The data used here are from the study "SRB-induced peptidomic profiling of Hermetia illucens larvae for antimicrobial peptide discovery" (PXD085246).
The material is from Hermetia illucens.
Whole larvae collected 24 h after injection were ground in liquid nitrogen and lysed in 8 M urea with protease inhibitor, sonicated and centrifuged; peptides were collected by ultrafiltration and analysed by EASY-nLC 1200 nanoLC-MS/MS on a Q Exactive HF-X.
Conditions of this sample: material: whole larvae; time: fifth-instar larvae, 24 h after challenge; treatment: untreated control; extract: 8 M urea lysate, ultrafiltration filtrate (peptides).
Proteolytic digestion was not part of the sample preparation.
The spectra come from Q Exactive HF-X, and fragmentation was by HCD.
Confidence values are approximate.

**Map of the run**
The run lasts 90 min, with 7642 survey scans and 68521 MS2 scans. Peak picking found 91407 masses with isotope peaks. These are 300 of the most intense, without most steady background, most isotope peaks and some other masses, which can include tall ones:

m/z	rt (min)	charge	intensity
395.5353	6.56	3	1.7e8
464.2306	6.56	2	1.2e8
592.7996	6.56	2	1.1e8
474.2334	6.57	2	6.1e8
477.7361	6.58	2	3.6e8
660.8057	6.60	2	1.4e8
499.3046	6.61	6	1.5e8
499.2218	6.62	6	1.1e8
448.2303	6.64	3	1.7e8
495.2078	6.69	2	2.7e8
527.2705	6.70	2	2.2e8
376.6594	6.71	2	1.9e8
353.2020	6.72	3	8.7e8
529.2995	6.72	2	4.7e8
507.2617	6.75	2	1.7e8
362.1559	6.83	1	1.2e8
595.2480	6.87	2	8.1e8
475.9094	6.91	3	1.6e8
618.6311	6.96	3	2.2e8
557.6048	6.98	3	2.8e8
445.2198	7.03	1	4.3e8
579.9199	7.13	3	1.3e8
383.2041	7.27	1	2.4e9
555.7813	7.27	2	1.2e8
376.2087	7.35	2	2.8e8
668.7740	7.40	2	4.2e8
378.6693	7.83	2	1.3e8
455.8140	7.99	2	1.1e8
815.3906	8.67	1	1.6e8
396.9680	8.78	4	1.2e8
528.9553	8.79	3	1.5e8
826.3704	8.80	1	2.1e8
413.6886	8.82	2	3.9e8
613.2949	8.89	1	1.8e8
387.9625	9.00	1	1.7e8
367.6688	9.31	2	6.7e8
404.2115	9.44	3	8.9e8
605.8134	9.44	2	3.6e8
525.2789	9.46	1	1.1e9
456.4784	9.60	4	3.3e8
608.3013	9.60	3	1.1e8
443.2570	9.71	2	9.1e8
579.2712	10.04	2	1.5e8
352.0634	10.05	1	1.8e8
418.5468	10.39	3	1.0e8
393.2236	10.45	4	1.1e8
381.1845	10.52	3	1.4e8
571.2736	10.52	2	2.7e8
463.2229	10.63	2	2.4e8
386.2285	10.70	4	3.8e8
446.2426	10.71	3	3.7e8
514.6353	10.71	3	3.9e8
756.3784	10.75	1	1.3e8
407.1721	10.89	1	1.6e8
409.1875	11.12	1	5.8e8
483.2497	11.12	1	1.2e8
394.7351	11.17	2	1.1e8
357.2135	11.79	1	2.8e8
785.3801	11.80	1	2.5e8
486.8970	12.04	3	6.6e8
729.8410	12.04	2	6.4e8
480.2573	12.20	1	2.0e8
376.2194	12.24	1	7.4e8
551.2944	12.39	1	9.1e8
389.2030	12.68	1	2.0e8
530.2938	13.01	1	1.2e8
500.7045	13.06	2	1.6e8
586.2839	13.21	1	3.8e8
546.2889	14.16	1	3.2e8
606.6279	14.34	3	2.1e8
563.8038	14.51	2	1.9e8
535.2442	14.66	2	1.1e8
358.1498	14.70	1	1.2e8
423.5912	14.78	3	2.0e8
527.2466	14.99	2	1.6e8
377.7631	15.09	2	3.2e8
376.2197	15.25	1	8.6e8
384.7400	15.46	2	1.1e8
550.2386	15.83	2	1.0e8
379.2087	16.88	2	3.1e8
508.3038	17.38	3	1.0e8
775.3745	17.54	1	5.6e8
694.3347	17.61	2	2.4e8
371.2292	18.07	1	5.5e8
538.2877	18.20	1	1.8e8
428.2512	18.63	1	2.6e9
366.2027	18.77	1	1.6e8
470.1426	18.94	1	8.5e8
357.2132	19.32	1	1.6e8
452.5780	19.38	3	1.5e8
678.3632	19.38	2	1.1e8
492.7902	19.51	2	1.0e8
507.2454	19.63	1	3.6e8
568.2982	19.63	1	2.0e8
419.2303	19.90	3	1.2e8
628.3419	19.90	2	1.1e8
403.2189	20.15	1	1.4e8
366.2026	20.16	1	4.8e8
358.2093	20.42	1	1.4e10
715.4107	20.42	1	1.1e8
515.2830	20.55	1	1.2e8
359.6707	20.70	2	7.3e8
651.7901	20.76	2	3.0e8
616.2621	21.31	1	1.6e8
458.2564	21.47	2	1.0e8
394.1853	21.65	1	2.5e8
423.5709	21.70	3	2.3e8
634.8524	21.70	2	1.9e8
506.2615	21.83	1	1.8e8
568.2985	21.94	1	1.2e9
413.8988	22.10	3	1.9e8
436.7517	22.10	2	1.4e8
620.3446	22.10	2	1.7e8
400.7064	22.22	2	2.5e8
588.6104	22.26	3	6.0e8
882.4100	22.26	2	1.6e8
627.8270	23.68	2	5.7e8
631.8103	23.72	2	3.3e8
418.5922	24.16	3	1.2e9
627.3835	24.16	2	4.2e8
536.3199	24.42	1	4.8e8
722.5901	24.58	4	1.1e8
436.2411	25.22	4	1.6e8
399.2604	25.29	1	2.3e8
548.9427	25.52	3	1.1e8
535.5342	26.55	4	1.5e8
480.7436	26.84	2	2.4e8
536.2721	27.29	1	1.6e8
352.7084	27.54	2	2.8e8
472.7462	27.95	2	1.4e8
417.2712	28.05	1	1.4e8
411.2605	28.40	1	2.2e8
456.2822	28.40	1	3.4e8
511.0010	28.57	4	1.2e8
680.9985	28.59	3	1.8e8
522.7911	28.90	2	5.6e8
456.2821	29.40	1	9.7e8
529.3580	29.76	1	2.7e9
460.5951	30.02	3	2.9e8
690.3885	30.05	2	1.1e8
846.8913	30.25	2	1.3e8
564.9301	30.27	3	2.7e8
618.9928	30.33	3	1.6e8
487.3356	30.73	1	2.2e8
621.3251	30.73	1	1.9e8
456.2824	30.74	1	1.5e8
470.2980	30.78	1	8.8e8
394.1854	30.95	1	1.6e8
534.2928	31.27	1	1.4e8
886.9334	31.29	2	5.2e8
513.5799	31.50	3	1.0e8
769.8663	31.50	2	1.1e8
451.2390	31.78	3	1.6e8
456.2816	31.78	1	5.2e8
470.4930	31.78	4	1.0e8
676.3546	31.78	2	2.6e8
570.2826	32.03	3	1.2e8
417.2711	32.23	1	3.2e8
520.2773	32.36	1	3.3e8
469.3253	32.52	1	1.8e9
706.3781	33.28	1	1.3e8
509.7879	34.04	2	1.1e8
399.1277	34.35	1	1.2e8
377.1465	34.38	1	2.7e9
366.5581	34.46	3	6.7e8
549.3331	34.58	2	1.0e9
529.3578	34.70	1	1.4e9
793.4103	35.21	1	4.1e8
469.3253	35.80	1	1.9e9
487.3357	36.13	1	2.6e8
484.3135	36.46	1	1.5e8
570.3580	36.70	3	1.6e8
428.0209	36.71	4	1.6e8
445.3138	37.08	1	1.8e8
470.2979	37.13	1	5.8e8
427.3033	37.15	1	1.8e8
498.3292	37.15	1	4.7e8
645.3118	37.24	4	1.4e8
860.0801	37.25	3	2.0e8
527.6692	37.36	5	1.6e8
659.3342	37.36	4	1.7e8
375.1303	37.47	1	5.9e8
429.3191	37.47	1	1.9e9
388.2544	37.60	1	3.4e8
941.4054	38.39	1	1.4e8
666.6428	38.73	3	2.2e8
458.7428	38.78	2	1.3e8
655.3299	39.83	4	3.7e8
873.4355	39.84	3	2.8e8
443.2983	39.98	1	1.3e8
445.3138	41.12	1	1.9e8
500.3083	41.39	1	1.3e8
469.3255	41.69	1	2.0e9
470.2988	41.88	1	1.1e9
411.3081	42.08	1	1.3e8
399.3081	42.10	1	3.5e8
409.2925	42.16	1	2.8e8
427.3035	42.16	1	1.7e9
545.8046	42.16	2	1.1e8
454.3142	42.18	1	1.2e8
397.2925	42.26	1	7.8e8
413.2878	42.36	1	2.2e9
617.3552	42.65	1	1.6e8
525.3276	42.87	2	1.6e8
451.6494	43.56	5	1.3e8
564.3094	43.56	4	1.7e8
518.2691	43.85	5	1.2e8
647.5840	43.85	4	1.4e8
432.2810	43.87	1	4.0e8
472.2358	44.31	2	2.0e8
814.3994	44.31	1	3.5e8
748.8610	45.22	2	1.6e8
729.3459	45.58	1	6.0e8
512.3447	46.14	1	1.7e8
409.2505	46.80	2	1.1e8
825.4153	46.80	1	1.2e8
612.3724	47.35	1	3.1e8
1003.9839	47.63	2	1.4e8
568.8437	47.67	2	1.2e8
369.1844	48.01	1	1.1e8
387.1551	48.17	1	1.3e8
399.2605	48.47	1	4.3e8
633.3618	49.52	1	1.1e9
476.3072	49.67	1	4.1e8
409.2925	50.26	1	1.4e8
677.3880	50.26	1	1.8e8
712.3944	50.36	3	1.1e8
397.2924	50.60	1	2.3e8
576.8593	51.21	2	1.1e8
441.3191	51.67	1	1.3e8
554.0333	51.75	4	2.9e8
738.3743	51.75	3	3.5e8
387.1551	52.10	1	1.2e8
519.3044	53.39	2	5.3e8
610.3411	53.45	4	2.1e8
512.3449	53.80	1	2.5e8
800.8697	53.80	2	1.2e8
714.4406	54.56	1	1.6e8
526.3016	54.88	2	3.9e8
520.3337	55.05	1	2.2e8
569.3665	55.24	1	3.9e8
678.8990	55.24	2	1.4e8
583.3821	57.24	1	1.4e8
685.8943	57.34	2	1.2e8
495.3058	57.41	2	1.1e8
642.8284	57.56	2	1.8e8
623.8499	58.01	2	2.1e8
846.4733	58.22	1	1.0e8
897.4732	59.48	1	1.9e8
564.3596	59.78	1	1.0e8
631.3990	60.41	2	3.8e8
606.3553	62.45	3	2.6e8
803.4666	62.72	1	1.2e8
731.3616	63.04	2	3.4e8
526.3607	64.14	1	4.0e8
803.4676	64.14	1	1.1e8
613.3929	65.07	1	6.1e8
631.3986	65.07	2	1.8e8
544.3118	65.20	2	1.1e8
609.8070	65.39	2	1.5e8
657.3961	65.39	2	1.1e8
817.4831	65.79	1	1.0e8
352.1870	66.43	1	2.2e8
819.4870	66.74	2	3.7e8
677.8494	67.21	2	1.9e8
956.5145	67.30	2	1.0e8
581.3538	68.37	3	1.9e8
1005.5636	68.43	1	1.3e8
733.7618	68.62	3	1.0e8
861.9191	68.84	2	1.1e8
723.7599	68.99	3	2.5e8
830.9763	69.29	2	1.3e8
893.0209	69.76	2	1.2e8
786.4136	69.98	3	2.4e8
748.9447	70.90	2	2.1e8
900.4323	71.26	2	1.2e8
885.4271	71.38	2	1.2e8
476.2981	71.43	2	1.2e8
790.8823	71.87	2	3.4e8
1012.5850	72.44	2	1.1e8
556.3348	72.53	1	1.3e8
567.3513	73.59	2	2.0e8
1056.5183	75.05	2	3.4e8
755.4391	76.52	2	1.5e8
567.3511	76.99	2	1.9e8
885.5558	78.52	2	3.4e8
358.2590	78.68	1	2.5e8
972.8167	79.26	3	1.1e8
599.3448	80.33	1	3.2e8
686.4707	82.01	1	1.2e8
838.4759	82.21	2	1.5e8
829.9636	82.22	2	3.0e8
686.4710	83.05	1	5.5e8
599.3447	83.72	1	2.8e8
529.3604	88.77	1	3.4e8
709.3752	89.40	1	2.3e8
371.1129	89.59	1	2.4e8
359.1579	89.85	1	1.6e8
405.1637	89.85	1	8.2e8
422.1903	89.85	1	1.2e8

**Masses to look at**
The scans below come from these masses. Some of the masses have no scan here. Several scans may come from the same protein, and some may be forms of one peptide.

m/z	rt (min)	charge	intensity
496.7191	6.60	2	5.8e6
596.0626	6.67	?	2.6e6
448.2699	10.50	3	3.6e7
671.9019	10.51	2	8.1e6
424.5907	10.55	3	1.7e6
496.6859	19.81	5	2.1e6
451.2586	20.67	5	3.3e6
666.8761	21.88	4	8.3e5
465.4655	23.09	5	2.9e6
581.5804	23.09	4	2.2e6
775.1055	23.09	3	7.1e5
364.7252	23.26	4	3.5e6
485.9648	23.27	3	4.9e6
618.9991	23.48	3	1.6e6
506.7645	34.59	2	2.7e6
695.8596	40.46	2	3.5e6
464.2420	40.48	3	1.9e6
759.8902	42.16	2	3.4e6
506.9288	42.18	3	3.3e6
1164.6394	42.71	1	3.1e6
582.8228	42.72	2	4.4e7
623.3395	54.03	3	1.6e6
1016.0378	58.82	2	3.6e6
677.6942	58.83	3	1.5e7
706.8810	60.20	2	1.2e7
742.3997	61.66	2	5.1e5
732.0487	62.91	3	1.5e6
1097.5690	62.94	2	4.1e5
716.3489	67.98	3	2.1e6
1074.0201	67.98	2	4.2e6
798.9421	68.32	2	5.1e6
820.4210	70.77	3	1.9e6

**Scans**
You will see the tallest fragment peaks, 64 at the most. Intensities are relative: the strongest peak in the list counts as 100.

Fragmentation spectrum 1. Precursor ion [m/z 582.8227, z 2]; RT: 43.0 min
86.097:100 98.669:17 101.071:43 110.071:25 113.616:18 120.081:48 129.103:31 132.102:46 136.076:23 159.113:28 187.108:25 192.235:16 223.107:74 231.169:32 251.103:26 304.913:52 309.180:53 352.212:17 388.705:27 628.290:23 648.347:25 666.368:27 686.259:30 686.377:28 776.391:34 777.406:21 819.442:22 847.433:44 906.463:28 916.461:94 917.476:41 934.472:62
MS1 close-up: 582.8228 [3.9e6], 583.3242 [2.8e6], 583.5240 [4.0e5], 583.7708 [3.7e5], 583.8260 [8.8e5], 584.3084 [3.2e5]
Peak identities: 132.102 [y1], 231.169 [y2], 251.103 [b2], 648.347 [b6], 776.391 [b7], 388.705 [b7++], 847.433 [b8], 934.472 [b9], 916.461 [b9-H2O], 223.107 [a2], 819.442 [a8], 159.113 [internal SV-CO], 187.108 [internal SV], 86.097 [Imm-L/I], 101.071 [Imm-Q], 136.076 [Imm-Y]
Peptide: SYGRALQASVL
P(correct): 99%
Lower-ranked matches: -

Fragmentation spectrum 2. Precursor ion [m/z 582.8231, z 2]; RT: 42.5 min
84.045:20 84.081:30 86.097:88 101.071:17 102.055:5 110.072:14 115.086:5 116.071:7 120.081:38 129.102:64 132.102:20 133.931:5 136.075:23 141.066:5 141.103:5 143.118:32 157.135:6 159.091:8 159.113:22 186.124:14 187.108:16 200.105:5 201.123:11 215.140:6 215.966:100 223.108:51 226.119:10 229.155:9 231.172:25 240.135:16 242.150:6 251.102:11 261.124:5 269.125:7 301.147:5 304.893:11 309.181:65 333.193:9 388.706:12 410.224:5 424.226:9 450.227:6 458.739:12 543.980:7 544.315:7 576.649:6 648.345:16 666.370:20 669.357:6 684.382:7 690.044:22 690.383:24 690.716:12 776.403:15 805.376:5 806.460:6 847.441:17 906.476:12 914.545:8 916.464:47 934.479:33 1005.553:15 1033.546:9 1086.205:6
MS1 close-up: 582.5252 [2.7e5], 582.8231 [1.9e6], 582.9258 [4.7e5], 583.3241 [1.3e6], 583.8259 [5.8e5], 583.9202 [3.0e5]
The same precursor as scan 1. The peaks in common include that scan's b2, b6, b7, b7++, b8, b9, y1 and y2.
Peak identities: 132.102 [y1], 231.172 [y2], 914.545 [y9], 251.102 [b2], 648.345 [b6], 776.403 [b7], 388.706 [b7++], 847.441 [b8], 424.226 [b8++], 934.479 [b9], 1033.546 [b10], 684.382 [y7-NH3], 916.464 [b9-H2O], 458.739 [b9-H2O++], 223.108 [a2], 906.476 [a9], 1005.553 [a10], 84.045 [Imm-Q-NH3], 86.097 [Imm-L/I], 101.071 [Imm-Q], 136.075 [Imm-Y]
Peptide: SYGRALQASVL
P(correct): 99%
Lower-ranked matches: -

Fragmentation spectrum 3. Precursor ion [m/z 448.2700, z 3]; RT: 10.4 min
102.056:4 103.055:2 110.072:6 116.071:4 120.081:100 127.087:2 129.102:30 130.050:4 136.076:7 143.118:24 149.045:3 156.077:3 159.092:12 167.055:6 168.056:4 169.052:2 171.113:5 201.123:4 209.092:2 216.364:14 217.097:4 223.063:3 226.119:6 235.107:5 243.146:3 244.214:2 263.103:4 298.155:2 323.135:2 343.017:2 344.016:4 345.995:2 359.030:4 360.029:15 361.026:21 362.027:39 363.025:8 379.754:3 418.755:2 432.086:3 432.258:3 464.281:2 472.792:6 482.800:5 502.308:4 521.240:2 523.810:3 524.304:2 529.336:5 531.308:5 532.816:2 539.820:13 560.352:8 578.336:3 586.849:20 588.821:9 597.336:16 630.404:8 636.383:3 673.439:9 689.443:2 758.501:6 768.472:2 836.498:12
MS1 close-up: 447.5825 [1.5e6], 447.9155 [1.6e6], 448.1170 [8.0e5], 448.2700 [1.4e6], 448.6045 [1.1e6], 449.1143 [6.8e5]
Peak identities: 502.308 [y4], 630.404 [y5], 758.501 [y6], 379.754 [y6++], 472.792 [y7++], 529.336 [y8++], 586.849 [y9++], 636.383 [y10++], 171.113 [b2], 130.050 [y1-NH3], 243.146 [y4-NH3++], 464.281 [y7-NH3++], 578.336 [y9-NH3++], 143.118 [a2], 159.092 [Imm-W]
Peptide: AVDLWKKKRAQ
P(correct): 99%
Lower-ranked matches: -

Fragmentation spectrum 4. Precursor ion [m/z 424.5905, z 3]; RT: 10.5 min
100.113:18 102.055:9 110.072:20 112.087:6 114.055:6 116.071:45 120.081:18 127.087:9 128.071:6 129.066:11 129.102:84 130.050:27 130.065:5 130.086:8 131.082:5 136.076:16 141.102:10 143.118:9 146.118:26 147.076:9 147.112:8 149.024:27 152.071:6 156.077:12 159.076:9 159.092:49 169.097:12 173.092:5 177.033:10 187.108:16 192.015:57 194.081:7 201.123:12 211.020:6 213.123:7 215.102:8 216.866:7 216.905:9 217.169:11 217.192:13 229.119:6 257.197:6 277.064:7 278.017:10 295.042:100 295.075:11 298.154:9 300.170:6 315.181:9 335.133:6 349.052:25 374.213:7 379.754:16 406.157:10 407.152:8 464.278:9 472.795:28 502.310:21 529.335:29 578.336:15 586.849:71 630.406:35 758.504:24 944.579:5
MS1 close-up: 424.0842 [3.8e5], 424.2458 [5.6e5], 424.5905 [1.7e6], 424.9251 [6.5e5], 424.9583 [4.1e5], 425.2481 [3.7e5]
Relative to scan 3, the neutral mass is about 71.04 Da lighter. Shared peaks include that scan's y4, y5, y6, y6++, y7++, y8++ and y9++.
Peak identities: 147.076 [y1], 374.213 [y3], 502.310 [y4], 630.406 [y5], 758.504 [y6], 379.754 [y6++], 944.579 [y7], 472.795 [y7++], 529.335 [y8++], 586.849 [y9++], 215.102 [b2], 129.066 [y1-H2O], 130.050 [y1-NH3], 464.278 [y7-NH3++], 578.336 [y9-NH3++], 187.108 [a2], 112.087 [Imm-R-NH3], 159.092 [Imm-W]
Peptide: VDLWKKKRAQ
P(correct): 99%
Lower-ranked matches: -

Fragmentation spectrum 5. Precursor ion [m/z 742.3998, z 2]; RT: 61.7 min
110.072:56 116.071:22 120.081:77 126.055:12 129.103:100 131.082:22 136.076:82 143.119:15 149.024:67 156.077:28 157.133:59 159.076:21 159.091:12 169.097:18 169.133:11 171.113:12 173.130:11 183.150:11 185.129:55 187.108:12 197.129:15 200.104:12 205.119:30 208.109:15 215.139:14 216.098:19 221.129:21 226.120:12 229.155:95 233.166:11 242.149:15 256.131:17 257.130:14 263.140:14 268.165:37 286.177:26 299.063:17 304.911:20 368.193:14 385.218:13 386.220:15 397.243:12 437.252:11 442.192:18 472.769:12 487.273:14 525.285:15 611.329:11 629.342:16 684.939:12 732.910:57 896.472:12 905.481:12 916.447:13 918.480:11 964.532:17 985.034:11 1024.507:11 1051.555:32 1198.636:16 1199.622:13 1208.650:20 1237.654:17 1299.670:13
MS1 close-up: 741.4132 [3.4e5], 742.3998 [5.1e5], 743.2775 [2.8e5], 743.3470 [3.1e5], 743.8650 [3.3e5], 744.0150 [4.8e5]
Peak identities: 205.119 [y2], 964.532 [y9], 1051.555 [y10], 1198.636 [y11], 1299.670 [y12], 185.129 [b2], 286.177 [b3], 896.472 [b8], 1208.650 [b11], 187.108 [y2-H2O], 268.165 [b3-H2O], 157.133 [a2], 120.081 [Imm-F], 136.076 [Imm-Y]
Peptide: ALTFSYGRALQASV
P(correct): 99%
Lower-ranked matches: -

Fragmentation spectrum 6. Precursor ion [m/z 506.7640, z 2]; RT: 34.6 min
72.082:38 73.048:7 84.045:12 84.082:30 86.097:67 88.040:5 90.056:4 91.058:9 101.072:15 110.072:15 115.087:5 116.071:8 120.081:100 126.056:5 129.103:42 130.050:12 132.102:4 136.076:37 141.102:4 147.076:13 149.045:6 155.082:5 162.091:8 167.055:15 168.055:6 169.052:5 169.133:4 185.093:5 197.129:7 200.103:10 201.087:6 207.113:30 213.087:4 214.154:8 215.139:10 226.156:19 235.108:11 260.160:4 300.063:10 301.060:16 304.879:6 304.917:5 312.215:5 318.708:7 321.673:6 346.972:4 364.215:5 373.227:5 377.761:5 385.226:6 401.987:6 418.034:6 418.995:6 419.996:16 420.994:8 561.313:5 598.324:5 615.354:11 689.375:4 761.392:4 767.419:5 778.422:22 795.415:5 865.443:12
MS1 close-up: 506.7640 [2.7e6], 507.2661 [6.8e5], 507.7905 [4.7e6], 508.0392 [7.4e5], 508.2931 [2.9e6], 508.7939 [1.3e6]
Peak identities: 90.056 [y1], 615.354 [y6], 778.422 [y7], 865.443 [y8], 235.108 [b2], 795.415 [b7], 200.103 [y2-H2O], 201.087 [y2-NH3], 598.324 [y6-NH3], 761.392 [y7-NH3], 207.113 [a2], 767.419 [a7], 84.045 [Imm-Q-NH3], 86.097 [Imm-L/I], 101.072 [Imm-Q], 120.081 [Imm-F], 136.076 [Imm-Y]
Peptide: FSYGRALQA
P(correct): 98%
Lower-ranked matches: -

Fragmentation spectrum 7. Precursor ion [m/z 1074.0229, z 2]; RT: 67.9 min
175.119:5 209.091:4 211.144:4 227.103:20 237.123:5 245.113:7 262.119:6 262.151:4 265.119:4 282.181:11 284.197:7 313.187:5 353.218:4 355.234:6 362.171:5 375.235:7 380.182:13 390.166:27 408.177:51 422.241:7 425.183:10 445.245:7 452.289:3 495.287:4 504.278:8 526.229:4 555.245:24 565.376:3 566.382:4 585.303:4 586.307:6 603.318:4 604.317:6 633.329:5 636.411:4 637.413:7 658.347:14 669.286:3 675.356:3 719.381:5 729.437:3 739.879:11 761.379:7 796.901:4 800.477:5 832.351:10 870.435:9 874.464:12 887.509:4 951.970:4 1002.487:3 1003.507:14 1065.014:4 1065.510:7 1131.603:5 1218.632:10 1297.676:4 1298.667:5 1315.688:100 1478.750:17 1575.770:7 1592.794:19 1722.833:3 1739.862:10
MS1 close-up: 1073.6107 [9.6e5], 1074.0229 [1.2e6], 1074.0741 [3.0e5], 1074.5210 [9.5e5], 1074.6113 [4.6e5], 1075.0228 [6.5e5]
Peak identities: 175.119 [y1], 262.151 [y2], 375.235 [y3], 504.278 [y4], 761.379 [y6], 874.464 [y7], 1003.507 [y8], 1131.603 [y9], 1218.632 [y10], 1315.688 [y11], 658.347 [y11++], 1478.750 [y12], 739.879 [y12++], 1592.794 [y13], 796.901 [y13++], 1739.862 [y14], 870.435 [y14++], 951.970 [y15++], 1002.487 [y16++], 245.113 [b2], 408.177 [b3], 555.245 [b4], 669.286 [b5], 832.351 [b6], 1297.676 [y11-H2O], 1298.667 [y11-NH3], 1575.770 [y13-NH3], 1722.833 [y14-NH3], 227.103 [b2-H2O], 390.166 [b3-H2O], 380.182 [a3], 1065.014 [prec-H2O++], 1065.510 [prec-NH3++], 237.123 [internal TY-CO], 262.119 [internal FN], 265.119 [internal TY], 313.187 [internal PSK], 425.183 [internal YFN], 526.229 [internal TYFN]
Peptide: [+42.0106]-TTYFNYPSKELQEELSR
P(correct): 99%
Lower-ranked matches: -

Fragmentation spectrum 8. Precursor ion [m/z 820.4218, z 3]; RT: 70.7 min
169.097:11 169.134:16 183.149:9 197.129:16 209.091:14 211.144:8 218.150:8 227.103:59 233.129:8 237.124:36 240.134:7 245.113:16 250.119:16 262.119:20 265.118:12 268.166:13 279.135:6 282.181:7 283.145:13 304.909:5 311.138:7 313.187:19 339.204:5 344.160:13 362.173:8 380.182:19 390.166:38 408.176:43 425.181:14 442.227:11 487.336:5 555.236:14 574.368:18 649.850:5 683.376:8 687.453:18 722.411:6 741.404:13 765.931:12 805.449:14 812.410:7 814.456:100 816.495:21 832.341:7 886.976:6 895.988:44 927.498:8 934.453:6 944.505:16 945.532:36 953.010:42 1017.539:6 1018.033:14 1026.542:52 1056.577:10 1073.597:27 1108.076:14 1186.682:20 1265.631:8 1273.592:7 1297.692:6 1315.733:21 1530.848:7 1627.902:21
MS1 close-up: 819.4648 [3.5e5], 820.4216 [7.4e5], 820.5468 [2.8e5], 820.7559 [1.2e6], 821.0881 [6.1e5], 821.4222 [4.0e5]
Compared with scan 7, this peptide measures about 312.21 Da heavier. Recurring here: that scan's b2 and b3. Shifted by that mass: that scan's y1 to 487.336 (y4 here), y2 to 574.368 (y5 here), y3 to 687.453 (y6 here), y4 to 816.495 (y7 here), y6 to 1073.597 (y9 here).
Peak identities: 218.150 [y2], 487.336 [y4], 574.368 [y5], 687.453 [y6], 816.495 [y7], 945.532 [y8], 1073.597 [y9], 1186.682 [y10], 1315.733 [y11], 722.411 [y12++], 1530.848 [y13], 765.931 [y13++], 1627.902 [y14], 814.456 [y14++], 895.988 [y15++], 953.010 [y16++], 1026.542 [y17++], 1108.076 [y18++], 245.113 [b2], 408.176 [b3], 1056.577 [y9-NH3], 649.850 [y11-NH3++], 805.449 [y14-H2O++], 886.976 [y15-H2O++], 944.505 [y16-NH3++], 1017.539 [y17-H2O++], 1018.033 [y17-NH3++], 227.103 [b2-H2O], 390.166 [b3-H2O], 380.182 [a3], 237.124 [internal TY-CO], 262.119 [internal FN], 265.118 [internal TY], 283.145 [internal YF-CO], 311.138 [internal YF], 313.187 [internal PSK], 425.181 [internal YFN], 442.227 [internal PSKE], 683.376 [internal PSKELQ]
Peptide: [+42.0106]-TTYFNYPSKELQEELSRIAK
P(correct): 99%
Lower-ranked matches: -

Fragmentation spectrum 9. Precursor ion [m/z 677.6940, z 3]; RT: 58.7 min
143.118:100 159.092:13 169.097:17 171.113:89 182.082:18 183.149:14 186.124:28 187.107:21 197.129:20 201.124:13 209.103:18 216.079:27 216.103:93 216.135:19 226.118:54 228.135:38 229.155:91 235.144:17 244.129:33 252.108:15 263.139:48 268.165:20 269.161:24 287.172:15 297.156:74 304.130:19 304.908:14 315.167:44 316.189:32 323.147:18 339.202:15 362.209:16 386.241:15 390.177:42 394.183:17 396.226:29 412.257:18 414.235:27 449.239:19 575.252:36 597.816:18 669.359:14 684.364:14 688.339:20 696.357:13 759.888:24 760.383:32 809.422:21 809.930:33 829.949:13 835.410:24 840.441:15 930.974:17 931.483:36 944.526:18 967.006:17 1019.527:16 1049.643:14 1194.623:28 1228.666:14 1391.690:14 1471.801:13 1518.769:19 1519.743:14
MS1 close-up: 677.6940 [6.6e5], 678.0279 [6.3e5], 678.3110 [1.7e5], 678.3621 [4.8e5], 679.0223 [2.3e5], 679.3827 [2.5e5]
Peak identities: 182.082 [y1], 390.177 [y3], 575.252 [y5], 688.339 [y6], 835.410 [y7], 1019.527 [y9], 1518.769 [y15], 759.888 [y15++], 809.422 [y16++], 930.974 [y19++], 171.113 [b2], 228.135 [b3], 315.167 [b4], 414.235 [b5], 297.156 [b4-H2O], 396.226 [b5-H2O], 143.118 [a2], 287.172 [a4], 386.241 [a5], 226.118 [internal GSV-H2O], 244.129 [internal GSV], 323.147 [internal ANH], 394.183 [internal ANHA], 809.930 [y16++ isotope], 931.483 [y19++ isotope]
Peptide: VAGSVVGAGADKALFIANHAY
P(correct): 99%
Lower-ranked matches: -

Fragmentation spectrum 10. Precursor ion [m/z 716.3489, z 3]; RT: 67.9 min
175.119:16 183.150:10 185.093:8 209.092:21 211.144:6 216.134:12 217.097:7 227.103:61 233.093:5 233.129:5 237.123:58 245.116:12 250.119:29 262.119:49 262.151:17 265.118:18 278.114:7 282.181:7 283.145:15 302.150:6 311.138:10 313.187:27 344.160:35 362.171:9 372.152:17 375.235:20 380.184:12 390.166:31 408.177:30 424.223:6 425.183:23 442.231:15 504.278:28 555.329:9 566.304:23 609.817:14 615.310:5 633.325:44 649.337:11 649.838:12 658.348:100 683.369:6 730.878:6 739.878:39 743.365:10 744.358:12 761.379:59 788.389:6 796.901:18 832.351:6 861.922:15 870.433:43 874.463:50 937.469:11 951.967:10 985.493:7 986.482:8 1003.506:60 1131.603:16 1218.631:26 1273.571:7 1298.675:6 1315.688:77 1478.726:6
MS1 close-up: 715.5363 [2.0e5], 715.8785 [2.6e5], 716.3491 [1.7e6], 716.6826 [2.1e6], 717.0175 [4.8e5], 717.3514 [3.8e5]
The same neutral mass as scan 7, in a different charge state and at about the same time. Shared peaks include scan 7's y9, y10, y11, y11++, y12++, y13++, y14++ and y15++.
Peak identities: 175.119 [y1], 262.151 [y2], 375.235 [y3], 504.278 [y4], 633.325 [y5], 761.379 [y6], 874.463 [y7], 1003.506 [y8], 1131.603 [y9], 566.304 [y9++], 1218.631 [y10], 609.817 [y10++], 1315.688 [y11], 658.348 [y11++], 739.878 [y12++], 796.901 [y13++], 870.433 [y14++], 951.967 [y15++], 245.116 [b2], 408.177 [b3], 832.351 [b6], 1273.571 [b10], 615.310 [y5-H2O], 743.365 [y6-H2O], 744.358 [y6-NH3], 985.493 [y8-H2O], 986.482 [y8-NH3], 649.337 [y11-H2O++], 649.838 [y11-NH3++], 730.878 [y12-H2O++], 788.389 [y13-NH3++], 861.922 [y14-NH3++], 227.103 [b2-H2O], 390.166 [b3-H2O], 380.184 [a3], 185.093 [internal PS], 216.134 [internal SK], 237.123 [internal TY-CO], 250.119 [internal NY-CO], 262.119 [internal FN], 265.118 [internal TY], 278.114 [internal NY], 283.145 [internal YF-CO], 311.138 [internal YF], 313.187 [internal PSK], 425.183 [internal YFN], 442.231 [internal PSKE], 683.369 [internal PSKELQ]
Peptide: [+42.0106]-TTYFNYPSKELQEELSR
P(correct): 99%
Lower-ranked matches: -

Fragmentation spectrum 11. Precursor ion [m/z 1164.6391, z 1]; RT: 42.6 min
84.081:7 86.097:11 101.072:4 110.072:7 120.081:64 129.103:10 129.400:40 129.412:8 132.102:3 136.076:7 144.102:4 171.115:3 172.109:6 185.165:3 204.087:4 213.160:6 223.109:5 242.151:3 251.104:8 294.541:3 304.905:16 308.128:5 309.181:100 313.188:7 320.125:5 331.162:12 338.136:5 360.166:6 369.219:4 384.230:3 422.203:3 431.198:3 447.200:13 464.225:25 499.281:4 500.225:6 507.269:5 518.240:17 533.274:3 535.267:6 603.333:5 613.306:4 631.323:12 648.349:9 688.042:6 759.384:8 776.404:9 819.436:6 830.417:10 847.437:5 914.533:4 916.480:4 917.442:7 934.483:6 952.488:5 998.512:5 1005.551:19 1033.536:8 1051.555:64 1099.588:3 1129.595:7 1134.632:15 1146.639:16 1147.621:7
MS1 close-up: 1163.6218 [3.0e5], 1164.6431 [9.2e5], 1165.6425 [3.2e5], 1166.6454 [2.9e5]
Same neutral mass as scan 2, in a different charge state and at about the same time. Shared peaks include scan 2's b2, b6, b7, b8, b9, b10, y1 and y9.
Peak identities: 132.102 [y1], 914.533 [y9], 251.104 [b2], 308.128 [b3], 464.225 [b4], 535.267 [b5], 648.349 [b6], 776.404 [b7], 847.437 [b8], 934.483 [b9], 1033.536 [b10], 213.160 [y2-H2O], 499.281 [y5-H2O], 518.240 [b5-NH3], 631.323 [b6-NH3], 759.384 [b7-NH3], 830.417 [b8-NH3], 916.480 [b9-H2O], 917.442 [b9-NH3], 223.109 [a2], 507.269 [a5], 1005.551 [a10], 1146.639 [prec-H2O], 1147.621 [prec-NH3], 313.188 [internal ALQ], 86.097 [Imm-L/I], 101.072 [Imm-Q], 136.076 [Imm-Y]
Peptide: SYGRALQASVL
P(correct): 99%
Lower-ranked matches: -

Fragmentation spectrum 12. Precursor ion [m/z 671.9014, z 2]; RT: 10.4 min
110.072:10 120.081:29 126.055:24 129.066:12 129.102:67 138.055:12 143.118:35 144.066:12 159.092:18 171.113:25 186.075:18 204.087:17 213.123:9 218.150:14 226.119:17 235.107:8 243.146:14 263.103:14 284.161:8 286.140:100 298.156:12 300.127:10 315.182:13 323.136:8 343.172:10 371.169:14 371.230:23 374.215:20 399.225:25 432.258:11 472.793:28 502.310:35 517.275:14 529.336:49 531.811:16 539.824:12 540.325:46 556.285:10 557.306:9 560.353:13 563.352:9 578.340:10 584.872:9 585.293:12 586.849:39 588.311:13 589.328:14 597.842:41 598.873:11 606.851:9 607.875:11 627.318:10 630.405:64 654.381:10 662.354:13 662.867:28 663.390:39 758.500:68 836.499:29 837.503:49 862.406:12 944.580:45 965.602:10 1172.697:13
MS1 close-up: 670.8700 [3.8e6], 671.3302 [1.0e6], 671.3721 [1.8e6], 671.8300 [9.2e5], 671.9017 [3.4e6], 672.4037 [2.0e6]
The same neutral mass as scan 3, in a different charge state and at about the same time. The peaks in common include that scan's b2, y4, y5, y6, y7++, y8++ and y9++.
Peak identities: 374.215 [y3], 502.310 [y4], 630.405 [y5], 758.500 [y6], 944.580 [y7], 472.793 [y7++], 529.336 [y8++], 1172.697 [y9], 586.849 [y9++], 171.113 [b2], 286.140 [b3], 399.225 [b4], 563.352 [b9++], 598.873 [b10++], 129.066 [y1-H2O], 578.340 [y9-NH3++], 143.118 [a2], 371.230 [a4], 663.390 [prec-NH3++], 315.182 [internal WK], 159.092 [Imm-W]
Peptide: AVDLWKKKRAQ
P(correct): 99%
Lower-ranked matches: -

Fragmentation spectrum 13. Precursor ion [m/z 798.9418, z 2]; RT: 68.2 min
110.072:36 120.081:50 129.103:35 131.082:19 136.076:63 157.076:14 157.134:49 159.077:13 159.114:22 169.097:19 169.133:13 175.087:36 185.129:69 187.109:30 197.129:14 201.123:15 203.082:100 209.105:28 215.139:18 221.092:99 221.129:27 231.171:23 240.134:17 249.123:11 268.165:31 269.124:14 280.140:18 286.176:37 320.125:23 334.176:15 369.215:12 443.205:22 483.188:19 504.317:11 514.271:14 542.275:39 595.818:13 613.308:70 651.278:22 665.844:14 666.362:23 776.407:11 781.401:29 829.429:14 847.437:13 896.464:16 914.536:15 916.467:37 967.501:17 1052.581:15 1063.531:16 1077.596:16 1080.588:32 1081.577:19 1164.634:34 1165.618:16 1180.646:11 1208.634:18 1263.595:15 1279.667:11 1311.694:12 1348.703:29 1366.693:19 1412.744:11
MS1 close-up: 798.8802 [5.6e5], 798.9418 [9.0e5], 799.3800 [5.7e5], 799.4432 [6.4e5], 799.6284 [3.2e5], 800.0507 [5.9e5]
Relative to scan 5, the neutral mass is about 113.08 Da heavier. Recurring here: that scan's b2, b3, b8 and b11. Moved by the same mass: scan 5's y9 to 1077.596 (y10 here), y10 to 1164.634 (y11 here), y11 to 1311.694 (y12 here), y12 to 1412.744 (y13 here).
Peak identities: 231.171 [y2], 914.536 [y9], 1077.596 [y10], 1164.634 [y11], 1311.694 [y12], 1412.744 [y13], 185.129 [b2], 286.176 [b3], 896.464 [b8], 967.501 [b9], 1080.588 [b10], 1208.634 [b11], 1279.667 [b12], 1366.693 [b13], 268.165 [b3-H2O], 595.818 [b11-H2O++], 1348.703 [b13-H2O], 157.134 [a2], 1052.581 [a10], 1180.646 [a11], 120.081 [Imm-F], 136.076 [Imm-Y]
Peptide: ALTFSYGRALQASVL
P(correct): 99%
Lower-ranked matches: -

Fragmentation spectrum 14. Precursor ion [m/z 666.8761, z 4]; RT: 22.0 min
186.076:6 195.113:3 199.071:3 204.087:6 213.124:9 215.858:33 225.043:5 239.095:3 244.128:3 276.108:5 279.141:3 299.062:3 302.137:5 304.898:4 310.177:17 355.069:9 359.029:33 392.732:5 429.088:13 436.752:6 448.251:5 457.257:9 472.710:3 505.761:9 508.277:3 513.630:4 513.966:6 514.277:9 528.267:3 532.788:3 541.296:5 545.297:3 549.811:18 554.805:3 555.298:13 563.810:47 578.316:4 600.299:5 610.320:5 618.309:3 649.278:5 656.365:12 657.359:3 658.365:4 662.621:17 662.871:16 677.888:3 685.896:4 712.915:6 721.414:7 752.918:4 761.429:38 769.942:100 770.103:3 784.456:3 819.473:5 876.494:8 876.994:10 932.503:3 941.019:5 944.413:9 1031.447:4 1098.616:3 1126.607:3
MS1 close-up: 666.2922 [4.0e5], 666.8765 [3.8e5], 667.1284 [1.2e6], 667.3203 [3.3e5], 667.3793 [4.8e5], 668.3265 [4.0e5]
Peak identities: 685.896 [y12++], 721.414 [y13++], 769.942 [y14++], 513.630 [y14+++], 819.473 [y15++], 876.494 [y16++], 941.019 [y17++], 528.267 [b5], 656.365 [b6], 784.456 [b7], 392.732 [b7++], 457.257 [b8++], 514.277 [b9++], 1126.607 [b10], 563.810 [b10++], 761.429 [y14-NH3++], 932.503 [y17-NH3++], 448.251 [b8-H2O++], 505.761 [b9-NH3++], 554.805 [b10-H2O++], 555.298 [b10-NH3++], 1098.616 [a10], 662.621 [prec-NH3++++], 513.966 [y14+++ isotope], 662.871 [prec-NH3++++ isotope], 876.994 [y16++ isotope]
Peptide: RAWGGKKENVPAAQTELIKRARAN
P(correct): 90%
Lower-ranked matches: -

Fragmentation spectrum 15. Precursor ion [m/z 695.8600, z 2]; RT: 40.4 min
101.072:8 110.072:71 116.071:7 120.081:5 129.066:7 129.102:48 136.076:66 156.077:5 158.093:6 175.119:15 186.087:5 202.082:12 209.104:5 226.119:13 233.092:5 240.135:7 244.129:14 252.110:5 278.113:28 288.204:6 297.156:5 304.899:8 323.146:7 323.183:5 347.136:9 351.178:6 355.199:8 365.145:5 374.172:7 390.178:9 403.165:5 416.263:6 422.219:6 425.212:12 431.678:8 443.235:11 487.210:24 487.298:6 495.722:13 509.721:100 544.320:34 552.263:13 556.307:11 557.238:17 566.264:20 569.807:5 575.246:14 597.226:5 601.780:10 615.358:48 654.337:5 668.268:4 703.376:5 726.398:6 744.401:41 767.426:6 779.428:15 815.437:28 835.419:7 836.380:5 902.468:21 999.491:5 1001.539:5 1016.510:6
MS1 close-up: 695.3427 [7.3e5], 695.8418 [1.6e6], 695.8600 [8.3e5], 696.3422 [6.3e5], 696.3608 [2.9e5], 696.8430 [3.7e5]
Peak identities: 390.178 [y3], 835.419 [y7], 129.066 [b2], 556.307 [b6], 703.376 [b7], 1001.539 [b10], 569.807 [b11++], 425.212 [b5-H2O], 101.072 [a2], 323.146 [internal ANH], 110.072 [Imm-H], 120.081 [Imm-F], 136.076 [Imm-Y]
Peptide: GADKALFIANHAY
P(correct): 90%
Lower-ranked matches: -

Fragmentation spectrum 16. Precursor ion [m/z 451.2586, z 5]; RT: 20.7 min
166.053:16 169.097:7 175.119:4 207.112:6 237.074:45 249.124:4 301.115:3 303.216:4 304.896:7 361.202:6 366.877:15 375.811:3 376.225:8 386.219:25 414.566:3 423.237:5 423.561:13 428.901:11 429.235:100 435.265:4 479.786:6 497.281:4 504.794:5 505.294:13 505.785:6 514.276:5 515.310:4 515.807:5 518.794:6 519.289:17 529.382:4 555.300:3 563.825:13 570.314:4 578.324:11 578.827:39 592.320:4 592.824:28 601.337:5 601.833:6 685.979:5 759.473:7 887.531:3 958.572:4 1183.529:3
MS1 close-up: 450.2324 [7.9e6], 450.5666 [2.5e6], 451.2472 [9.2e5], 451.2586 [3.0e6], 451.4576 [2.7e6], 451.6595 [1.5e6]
Relative to scan 14, the neutral mass is about 412.22 Da lighter. Recurring here: that scan's b9++. Moved by the same mass, divided by the ion's charge: that scan's y12++ to 479.786 (y8++ here), y13++ to 515.310 (y9++ here), y14+++ to 376.225 (y10+++ here).
Peak identities: 175.119 [y1], 303.216 [y2], 529.382 [y4], 759.473 [y6], 887.531 [y7], 958.572 [y8], 479.786 [y8++], 515.310 [y9++], 376.225 [y10+++], 514.276 [b9++], 435.265 [y7-H2O++], 555.300 [b10-NH3++], 563.825 [prec++++], 515.807 [y9++ isotope]
Peptide: RAWGGKKENVPAAQTELIKR
P(correct): 90%
Lower-ranked matches: -

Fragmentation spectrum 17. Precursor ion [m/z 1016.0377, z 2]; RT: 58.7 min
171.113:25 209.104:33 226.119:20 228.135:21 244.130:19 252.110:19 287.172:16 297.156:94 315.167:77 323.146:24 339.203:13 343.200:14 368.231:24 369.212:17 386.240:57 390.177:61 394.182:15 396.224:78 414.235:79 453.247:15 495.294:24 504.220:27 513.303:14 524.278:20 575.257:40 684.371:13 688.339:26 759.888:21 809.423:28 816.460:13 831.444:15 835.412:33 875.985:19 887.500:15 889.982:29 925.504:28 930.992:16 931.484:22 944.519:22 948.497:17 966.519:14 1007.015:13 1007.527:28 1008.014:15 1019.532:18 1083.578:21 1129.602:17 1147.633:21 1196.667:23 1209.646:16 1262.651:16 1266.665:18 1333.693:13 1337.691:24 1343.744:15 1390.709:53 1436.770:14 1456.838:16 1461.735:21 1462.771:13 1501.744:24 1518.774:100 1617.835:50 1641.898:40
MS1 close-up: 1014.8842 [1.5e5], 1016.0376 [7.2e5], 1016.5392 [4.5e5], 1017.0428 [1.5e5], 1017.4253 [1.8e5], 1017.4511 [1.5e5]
The same neutral mass as scan 9, at another charge and at about the same time. Shared peaks include that scan's y5, y6, y7, y9, y15, y15++, y16++ and y19++.
Peak identities: 390.177 [y3], 504.220 [y4], 575.257 [y5], 688.339 [y6], 835.412 [y7], 948.497 [y8], 1019.532 [y9], 1147.633 [y10], 1262.651 [y11], 1333.693 [y12], 1390.709 [y13], 1461.735 [y14], 1518.774 [y15], 759.888 [y15++], 1617.835 [y16], 809.423 [y16++], 930.992 [y19++], 171.113 [b2], 228.135 [b3], 315.167 [b4], 414.235 [b5], 513.303 [b6], 1083.578 [b13], 1196.667 [b14], 1343.744 [b15], 1641.898 [b18], 889.982 [b19++], 925.504 [b20++], 1501.744 [y15-NH3], 297.156 [b4-H2O], 396.224 [b5-H2O], 495.294 [b6-H2O], 287.172 [a4], 386.240 [a5], 1007.527 [prec-NH3++], 209.104 [internal HA], 244.130 [internal DK], 252.110 [internal NH], 323.146 [internal ANH], 343.200 [internal GSVV], 394.182 [internal ANHA]
Peptide: VAGSVVGAGADKALFIANHAY
P(correct): 99%
Lower-ranked matches: -

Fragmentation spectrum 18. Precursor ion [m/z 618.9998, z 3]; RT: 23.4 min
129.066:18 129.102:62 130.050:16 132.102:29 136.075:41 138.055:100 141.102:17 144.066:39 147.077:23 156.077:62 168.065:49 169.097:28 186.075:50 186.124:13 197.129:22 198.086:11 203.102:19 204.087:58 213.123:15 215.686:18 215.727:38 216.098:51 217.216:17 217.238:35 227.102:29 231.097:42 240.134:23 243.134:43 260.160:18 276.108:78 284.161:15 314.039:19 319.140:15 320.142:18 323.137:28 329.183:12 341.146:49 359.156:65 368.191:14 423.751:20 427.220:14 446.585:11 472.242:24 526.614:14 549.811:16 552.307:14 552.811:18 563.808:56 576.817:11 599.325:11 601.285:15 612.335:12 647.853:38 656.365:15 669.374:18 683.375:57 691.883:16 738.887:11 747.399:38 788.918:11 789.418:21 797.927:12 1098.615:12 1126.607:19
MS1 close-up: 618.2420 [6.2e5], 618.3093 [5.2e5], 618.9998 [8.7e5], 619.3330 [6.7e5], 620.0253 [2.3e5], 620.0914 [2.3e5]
Against scan 14, the neutral mass is about 809.50 Da lighter. The peaks in common include scan 14's b6, b10 and b10++.
Peak identities: 132.102 [y1], 656.365 [b6], 1126.607 [b10], 563.808 [b10++], 612.335 [b11++], 647.853 [b12++], 683.375 [b13++], 747.399 [b14++], 797.927 [b15++], 243.134 [y2-H2O], 472.242 [y4-H2O], 738.887 [b14-NH3++], 788.918 [b15-H2O++], 789.418 [b15-NH3++], 1098.615 [a10], 240.134 [internal PAA], 341.146 [internal QTE-H2O], 359.156 [internal QTE], 368.191 [internal PAAQ]
Peptide: RAWGGKKENVPAAQTEL
P(correct): 99%
Lower-ranked matches: -

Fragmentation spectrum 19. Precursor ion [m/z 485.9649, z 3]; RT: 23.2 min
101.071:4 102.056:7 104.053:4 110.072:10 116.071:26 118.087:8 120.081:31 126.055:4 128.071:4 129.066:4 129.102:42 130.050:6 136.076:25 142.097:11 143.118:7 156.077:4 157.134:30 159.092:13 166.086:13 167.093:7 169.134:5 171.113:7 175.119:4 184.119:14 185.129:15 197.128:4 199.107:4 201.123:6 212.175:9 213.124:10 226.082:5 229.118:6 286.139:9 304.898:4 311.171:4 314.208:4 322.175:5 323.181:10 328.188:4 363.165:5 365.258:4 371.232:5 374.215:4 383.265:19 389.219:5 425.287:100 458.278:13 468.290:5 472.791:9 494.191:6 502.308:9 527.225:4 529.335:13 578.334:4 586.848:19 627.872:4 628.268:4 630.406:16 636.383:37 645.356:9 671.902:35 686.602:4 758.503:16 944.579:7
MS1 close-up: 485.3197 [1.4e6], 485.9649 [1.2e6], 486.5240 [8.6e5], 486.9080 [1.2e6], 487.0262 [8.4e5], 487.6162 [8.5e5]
Compared with scan 12, the neutral mass is about 113.08 Da heavier. Shared peaks include that scan's y3, y4, y5, y6, y7, y7++, y8++ and y9++.
Peak identities: 374.215 [y3], 502.308 [y4], 630.406 [y5], 758.503 [y6], 944.579 [y7], 472.791 [y7++], 529.335 [y8++], 586.848 [y9++], 636.383 [y10++], 671.902 [y11++], 185.129 [b2], 129.066 [y1-H2O], 130.050 [y1-NH3], 578.334 [y9-NH3++], 627.872 [y10-NH3++], 157.134 [a2], 286.139 [internal AVD], 328.188 [internal VDL], 101.071 [Imm-Q], 159.092 [Imm-W]
Peptide: LAVDLWKKKRAQ
P(correct): 99%
Lower-ranked matches: -

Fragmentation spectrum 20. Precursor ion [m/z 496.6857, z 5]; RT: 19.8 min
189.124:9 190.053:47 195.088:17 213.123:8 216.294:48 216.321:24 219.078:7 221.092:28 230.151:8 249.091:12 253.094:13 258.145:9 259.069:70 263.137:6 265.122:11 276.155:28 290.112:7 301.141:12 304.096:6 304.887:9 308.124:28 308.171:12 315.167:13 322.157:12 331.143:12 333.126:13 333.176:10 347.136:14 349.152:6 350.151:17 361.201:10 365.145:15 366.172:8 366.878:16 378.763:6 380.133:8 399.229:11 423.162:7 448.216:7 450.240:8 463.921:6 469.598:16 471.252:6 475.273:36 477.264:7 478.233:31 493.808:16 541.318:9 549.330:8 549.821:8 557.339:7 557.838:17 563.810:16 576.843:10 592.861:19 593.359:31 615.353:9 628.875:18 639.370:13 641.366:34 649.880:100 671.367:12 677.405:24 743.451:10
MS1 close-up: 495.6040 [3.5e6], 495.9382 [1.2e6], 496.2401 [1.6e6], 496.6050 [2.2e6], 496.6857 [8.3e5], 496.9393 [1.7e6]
Relative to scan 14, the neutral mass is about 185.08 Da lighter. The peaks in common include scan 14's b10++. Shifted by that mass, divided by the ion's charge: that scan's y12++ to 593.359 (y10++ here), y13++ to 628.875 (y11++ here), y14++ to 677.405 (y12++ here).
Peak identities: 378.763 [y6++], 493.808 [y8++], 557.838 [y9++], 593.359 [y10++], 628.875 [y11++], 677.405 [y12++], 471.252 [b4], 563.810 [b10++], 549.330 [y9-NH3++]
Peptide: RAWGGKKENVPAAQTELIKRAR
P(correct): 90%
Lower-ranked matches: -

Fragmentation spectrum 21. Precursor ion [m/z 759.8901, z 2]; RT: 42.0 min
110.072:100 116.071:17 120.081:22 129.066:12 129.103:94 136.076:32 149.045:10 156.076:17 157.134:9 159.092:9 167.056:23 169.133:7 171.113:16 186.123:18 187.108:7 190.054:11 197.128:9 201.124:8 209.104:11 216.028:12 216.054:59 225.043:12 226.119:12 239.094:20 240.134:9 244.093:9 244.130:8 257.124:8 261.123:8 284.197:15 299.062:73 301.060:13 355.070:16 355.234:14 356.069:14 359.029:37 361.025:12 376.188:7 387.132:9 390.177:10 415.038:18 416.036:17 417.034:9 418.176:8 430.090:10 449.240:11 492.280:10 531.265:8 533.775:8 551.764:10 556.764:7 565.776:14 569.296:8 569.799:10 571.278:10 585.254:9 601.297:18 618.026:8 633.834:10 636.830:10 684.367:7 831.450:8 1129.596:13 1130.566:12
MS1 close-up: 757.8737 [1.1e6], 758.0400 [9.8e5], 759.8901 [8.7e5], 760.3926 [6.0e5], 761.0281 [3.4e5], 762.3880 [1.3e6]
Against scan 15, this peptide measures about 128.06 Da heavier. The peaks in common include scan 15's b2 and y3. Shifted by that mass, divided by the ion's charge: that scan's b6 to 684.367 (b8 here), b10 to 1129.596 (b12 here), b11++ to 633.834 (b13++ here).
Peak identities: 390.177 [y3], 129.066 [b2], 257.124 [b4], 571.278 [b7], 684.367 [b8], 1129.596 [b12], 633.834 [b13++], 244.093 [internal GAD], 110.072 [Imm-H], 120.081 [Imm-F], 136.076 [Imm-Y]
Peptide: GAGADKALFIANHAY
P(correct): 99%
Lower-ranked matches: -

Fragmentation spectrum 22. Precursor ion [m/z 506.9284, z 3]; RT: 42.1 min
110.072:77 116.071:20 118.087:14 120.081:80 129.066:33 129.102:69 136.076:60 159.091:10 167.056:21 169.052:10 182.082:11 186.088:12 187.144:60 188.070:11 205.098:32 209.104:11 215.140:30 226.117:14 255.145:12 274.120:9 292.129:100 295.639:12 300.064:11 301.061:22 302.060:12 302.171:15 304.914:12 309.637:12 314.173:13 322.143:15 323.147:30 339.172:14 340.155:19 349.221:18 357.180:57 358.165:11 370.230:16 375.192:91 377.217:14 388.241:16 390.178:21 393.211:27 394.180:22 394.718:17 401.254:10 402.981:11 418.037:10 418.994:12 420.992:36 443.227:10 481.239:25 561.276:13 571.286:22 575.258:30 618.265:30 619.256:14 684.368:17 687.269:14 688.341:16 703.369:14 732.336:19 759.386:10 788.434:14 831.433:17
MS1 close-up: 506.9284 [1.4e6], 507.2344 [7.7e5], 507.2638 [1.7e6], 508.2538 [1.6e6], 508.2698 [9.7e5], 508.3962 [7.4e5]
The same neutral mass as scan 21, in a different charge state and at about the same time. Shared peaks include that scan's b2, b7, b8 and y3.
Peak identities: 182.082 [y1], 390.178 [y3], 575.258 [y5], 688.341 [y6], 129.066 [b2], 186.088 [b3], 571.286 [b7], 684.368 [b8], 831.433 [b9], 323.147 [internal ANH], 110.072 [Imm-H], 120.081 [Imm-F], 136.076 [Imm-Y]
Peptide: GAGADKALFIANHAY
P(correct): 99%
Lower-ranked matches: -

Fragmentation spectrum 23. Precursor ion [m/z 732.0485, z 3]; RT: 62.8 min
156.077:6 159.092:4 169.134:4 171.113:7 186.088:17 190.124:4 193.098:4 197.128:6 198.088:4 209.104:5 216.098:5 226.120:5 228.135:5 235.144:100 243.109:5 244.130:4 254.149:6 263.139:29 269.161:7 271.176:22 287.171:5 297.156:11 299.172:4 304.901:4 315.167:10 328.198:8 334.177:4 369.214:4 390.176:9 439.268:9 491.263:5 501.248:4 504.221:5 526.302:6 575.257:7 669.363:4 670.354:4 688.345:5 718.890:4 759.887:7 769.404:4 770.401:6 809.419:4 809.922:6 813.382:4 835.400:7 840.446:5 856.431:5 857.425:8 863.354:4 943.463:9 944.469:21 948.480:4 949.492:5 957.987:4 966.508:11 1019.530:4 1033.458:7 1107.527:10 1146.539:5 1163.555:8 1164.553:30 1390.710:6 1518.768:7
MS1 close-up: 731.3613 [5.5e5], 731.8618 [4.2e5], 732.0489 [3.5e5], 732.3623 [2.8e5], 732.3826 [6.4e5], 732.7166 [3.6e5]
Compared with scan 17, the neutral mass is about 163.06 Da heavier. Recurring here: that scan's y5, y6, y7, y9, y13, y15, y15++ and y16++. Moved by the same mass: that scan's b2 to 334.177 (b3 here).
Peak identities: 390.176 [y3], 504.221 [y4], 575.257 [y5], 688.345 [y6], 835.400 [y7], 1019.530 [y9], 1390.710 [y13], 1518.768 [y15], 759.887 [y15++], 809.419 [y16++], 966.508 [y20++], 263.139 [b2], 334.177 [b3], 957.987 [y20-NH3++], 235.144 [a2], 186.088 [internal GAG], 198.088 [internal AGS-H2O], 216.098 [internal AGS], 226.120 [internal GSV-H2O], 228.135 [internal VAG], 244.130 [internal GSV], 299.172 [internal IAN], 315.167 [internal ADK], 809.922 [y16++ isotope]
Peptide: YVAGSVVGAGADKALFIANHAY
P(correct): 99%
Lower-ranked matches: -

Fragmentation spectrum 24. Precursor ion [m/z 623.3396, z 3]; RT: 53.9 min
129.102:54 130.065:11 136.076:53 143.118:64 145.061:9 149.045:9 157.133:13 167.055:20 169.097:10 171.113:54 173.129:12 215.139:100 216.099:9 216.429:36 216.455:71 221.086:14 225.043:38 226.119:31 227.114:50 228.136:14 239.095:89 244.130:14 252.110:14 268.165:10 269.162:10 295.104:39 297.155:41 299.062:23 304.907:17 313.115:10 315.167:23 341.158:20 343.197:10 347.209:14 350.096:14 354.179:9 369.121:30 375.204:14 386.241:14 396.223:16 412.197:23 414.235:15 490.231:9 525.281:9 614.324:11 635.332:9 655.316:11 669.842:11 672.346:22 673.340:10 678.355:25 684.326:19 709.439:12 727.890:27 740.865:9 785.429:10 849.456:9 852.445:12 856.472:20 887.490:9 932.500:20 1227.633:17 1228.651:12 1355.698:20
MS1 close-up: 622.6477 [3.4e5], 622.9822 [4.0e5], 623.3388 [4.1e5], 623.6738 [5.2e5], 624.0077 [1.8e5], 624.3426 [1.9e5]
Compared with scan 9, this peptide measures about 163.06 Da lighter. Shared peaks include that scan's b2, b3, b4 and b5. Shifted by that mass: scan 9's y3 to 227.114 (y2 here), y5 to 412.197 (y4 here), y6 to 525.281 (y5 here), y7 to 672.346 (y6 here), y9 to 856.472 (y8 here).
Peak identities: 227.114 [y2], 341.158 [y3], 412.197 [y4], 525.281 [y5], 672.346 [y6], 785.429 [y7], 856.472 [y8], 1227.633 [y12], 614.324 [y12++], 1355.698 [y14], 678.355 [y14++], 727.890 [y15++], 849.456 [y18++], 171.113 [b2], 228.136 [b3], 315.167 [b4], 414.235 [b5], 655.316 [y6-NH3], 669.842 [y14-NH3++], 297.155 [b4-H2O], 396.223 [b5-H2O], 143.118 [a2], 386.241 [a5], 216.099 [internal AGS], 226.119 [internal GSV-H2O], 244.130 [internal GSV], 343.197 [internal GSVV]
Peptide: VAGSVVGAGADKALFIANHA
P(correct): 99%
Lower-ranked matches: -

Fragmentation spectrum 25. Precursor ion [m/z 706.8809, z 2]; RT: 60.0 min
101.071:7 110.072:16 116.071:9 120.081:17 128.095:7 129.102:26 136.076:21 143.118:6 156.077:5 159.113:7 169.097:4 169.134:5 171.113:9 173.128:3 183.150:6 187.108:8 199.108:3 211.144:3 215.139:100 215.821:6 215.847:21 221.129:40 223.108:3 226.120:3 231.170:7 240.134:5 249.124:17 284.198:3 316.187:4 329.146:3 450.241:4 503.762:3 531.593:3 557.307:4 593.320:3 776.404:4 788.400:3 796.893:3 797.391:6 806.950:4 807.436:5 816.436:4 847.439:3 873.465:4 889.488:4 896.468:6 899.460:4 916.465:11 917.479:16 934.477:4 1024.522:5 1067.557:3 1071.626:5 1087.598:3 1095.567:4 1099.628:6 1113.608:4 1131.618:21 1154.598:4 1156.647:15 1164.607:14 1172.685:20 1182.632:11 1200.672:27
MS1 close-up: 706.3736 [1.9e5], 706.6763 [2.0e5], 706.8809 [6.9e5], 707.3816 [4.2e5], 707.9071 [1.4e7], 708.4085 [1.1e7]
Peak identities: 231.170 [y2], 249.124 [b2], 896.468 [b8], 1024.522 [b9], 1095.567 [b10], 503.762 [b9-H2O++], 221.129 [a2], 101.071 [Imm-Q], 120.081 [Imm-F], 136.076 [Imm-Y]
Peptide: TFSYGRALQASVL
P(correct): 30%
Lower-ranked matches: -

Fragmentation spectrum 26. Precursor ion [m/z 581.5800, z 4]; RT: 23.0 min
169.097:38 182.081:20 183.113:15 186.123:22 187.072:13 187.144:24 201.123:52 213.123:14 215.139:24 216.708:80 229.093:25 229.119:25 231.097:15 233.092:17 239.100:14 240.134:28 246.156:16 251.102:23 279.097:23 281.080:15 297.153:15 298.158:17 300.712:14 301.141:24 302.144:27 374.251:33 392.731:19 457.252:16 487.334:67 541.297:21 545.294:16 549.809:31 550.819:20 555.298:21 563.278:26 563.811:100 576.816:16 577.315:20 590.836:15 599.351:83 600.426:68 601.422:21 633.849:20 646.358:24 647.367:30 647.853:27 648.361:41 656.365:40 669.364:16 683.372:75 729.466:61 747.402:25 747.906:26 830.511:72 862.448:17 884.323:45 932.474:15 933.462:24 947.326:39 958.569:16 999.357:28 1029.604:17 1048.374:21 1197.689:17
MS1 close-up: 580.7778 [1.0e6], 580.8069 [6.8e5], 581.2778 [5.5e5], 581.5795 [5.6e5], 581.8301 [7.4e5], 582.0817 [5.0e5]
Against scan 16, this peptide measures about 71.03 Da heavier. Shifted by that mass: scan 16's y1 to 246.156 (y2 here), y2 to 374.251 (y3 here), y4 to 600.426 (y5 here), y6 to 830.511 (y7 here), y7 to 958.569 (y8 here).
Peak identities: 246.156 [y2], 374.251 [y3], 487.334 [y4], 600.426 [y5], 300.712 [y5++], 729.466 [y6], 830.511 [y7], 958.569 [y8], 1029.604 [y9], 550.819 [y10++], 1197.689 [y11], 599.351 [y11++], 656.365 [b6], 392.731 [b7++], 457.252 [b8++], 563.811 [b10++], 647.853 [b12++], 683.372 [b13++], 747.402 [b14++], 862.448 [b16++], 590.836 [y11-NH3++], 555.298 [b10-NH3++], 577.315 [prec-NH3++++], 169.097 [internal PA], 186.123 [internal GK], 231.097 [internal TE], 240.134 [internal PAA], 747.906 [b14++ isotope]
Peptide: RAWGGKKENVPAAQTELIKRA
P(correct): 99%
Lower-ranked matches: -

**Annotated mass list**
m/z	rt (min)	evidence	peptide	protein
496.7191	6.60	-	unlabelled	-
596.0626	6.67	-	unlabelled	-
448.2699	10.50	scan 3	AVDLWKKKRAQ	Uncharacterized protein (A0A7R8UHR6)
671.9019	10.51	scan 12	AVDLWKKKRAQ	Uncharacterized protein (A0A7R8UHR6)
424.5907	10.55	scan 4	VDLWKKKRAQ	Uncharacterized protein (A0A7R8UHR6)
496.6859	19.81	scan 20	RAWGGKKENVPAAQTELIKRAR	Fructose-bisphosphate aldolase (A0A7R8V4G4)
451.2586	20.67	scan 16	RAWGGKKENVPAAQTELIKR	Fructose-bisphosphate aldolase (A0A7R8V4G4)
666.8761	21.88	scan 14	RAWGGKKENVPAAQTELIKRARAN	Fructose-bisphosphate aldolase (A0A7R8V4G4)
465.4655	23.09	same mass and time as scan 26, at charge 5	RAWGGKKENVPAAQTELIKRA	Fructose-bisphosphate aldolase (A0A7R8V4G4)
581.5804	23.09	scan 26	RAWGGKKENVPAAQTELIKRA	Fructose-bisphosphate aldolase (A0A7R8V4G4)
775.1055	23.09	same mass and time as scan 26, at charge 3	RAWGGKKENVPAAQTELIKRA	Fructose-bisphosphate aldolase (A0A7R8V4G4)
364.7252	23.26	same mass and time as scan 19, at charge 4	LAVDLWKKKRAQ	Uncharacterized protein (A0A7R8UHR6)
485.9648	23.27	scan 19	LAVDLWKKKRAQ	Uncharacterized protein (A0A7R8UHR6)
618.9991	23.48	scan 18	RAWGGKKENVPAAQTEL	Fructose-bisphosphate aldolase (A0A7R8V4G4)
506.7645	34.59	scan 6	FSYGRALQA	Fructose-bisphosphate aldolase (A0A7R8V4G4)
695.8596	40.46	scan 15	GADKALFIANHAY	Fructose-bisphosphate aldolase (A0A7R8V4G4)
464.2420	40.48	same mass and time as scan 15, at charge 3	GADKALFIANHAY	Fructose-bisphosphate aldolase (A0A7R8V4G4)
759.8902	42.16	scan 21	GAGADKALFIANHAY	Fructose-bisphosphate aldolase (A0A7R8V4G4)
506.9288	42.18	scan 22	GAGADKALFIANHAY	Fructose-bisphosphate aldolase (A0A7R8V4G4)
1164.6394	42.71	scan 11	SYGRALQASVL	Fructose-bisphosphate aldolase (A0A7R8V4G4)
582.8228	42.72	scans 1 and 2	SYGRALQASVL	Fructose-bisphosphate aldolase (A0A7R8V4G4)
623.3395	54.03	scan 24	VAGSVVGAGADKALFIANHA	Fructose-bisphosphate aldolase (A0A7R8V4G4)
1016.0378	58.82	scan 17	VAGSVVGAGADKALFIANHAY	Fructose-bisphosphate aldolase (A0A7R8V4G4)
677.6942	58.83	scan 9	VAGSVVGAGADKALFIANHAY	Fructose-bisphosphate aldolase (A0A7R8V4G4)
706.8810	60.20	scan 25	TFSYGRALQASVL (only a guess)	Fructose-bisphosphate aldolase (A0A7R8V4G4), if the peptide is right
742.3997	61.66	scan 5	ALTFSYGRALQASV	Fructose-bisphosphate aldolase (A0A7R8V4G4)
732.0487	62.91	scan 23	YVAGSVVGAGADKALFIANHAY	Fructose-bisphosphate aldolase (A0A7R8V4G4)
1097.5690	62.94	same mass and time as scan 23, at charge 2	YVAGSVVGAGADKALFIANHAY	Fructose-bisphosphate aldolase (A0A7R8V4G4)
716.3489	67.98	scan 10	[+42.0106]-TTYFNYPSKELQEELSR	Fructose-bisphosphate aldolase (A0A7R8V4G4)
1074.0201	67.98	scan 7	[+42.0106]-TTYFNYPSKELQEELSR	Fructose-bisphosphate aldolase (A0A7R8V4G4)
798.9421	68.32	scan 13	ALTFSYGRALQASVL	Fructose-bisphosphate aldolase (A0A7R8V4G4)
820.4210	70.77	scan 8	[+42.0106]-TTYFNYPSKELQEELSRIAK	Fructose-bisphosphate aldolase (A0A7R8V4G4)

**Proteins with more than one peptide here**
- Scans 1, 2, 5, 6, 7, 8, 9, 10, 11, 13, 14, 15, 16, 17, 18, 20, 21, 22, 23, 24 and 26: 16 peptides of Fructose-bisphosphate aldolase (HERILL_LOCUS15034, A0A7R8V4G4). These scans cover residues 2-21, 297-335 and 343-364 of its 364 residues. Scan 25 may belong here too.
- Scans 3, 4, 12 and 19: 3 peptides of Uncharacterized protein (HERILL_LOCUS3990, A0A7R8UHR6). These scans cover residues 93-104 of its 104 residues.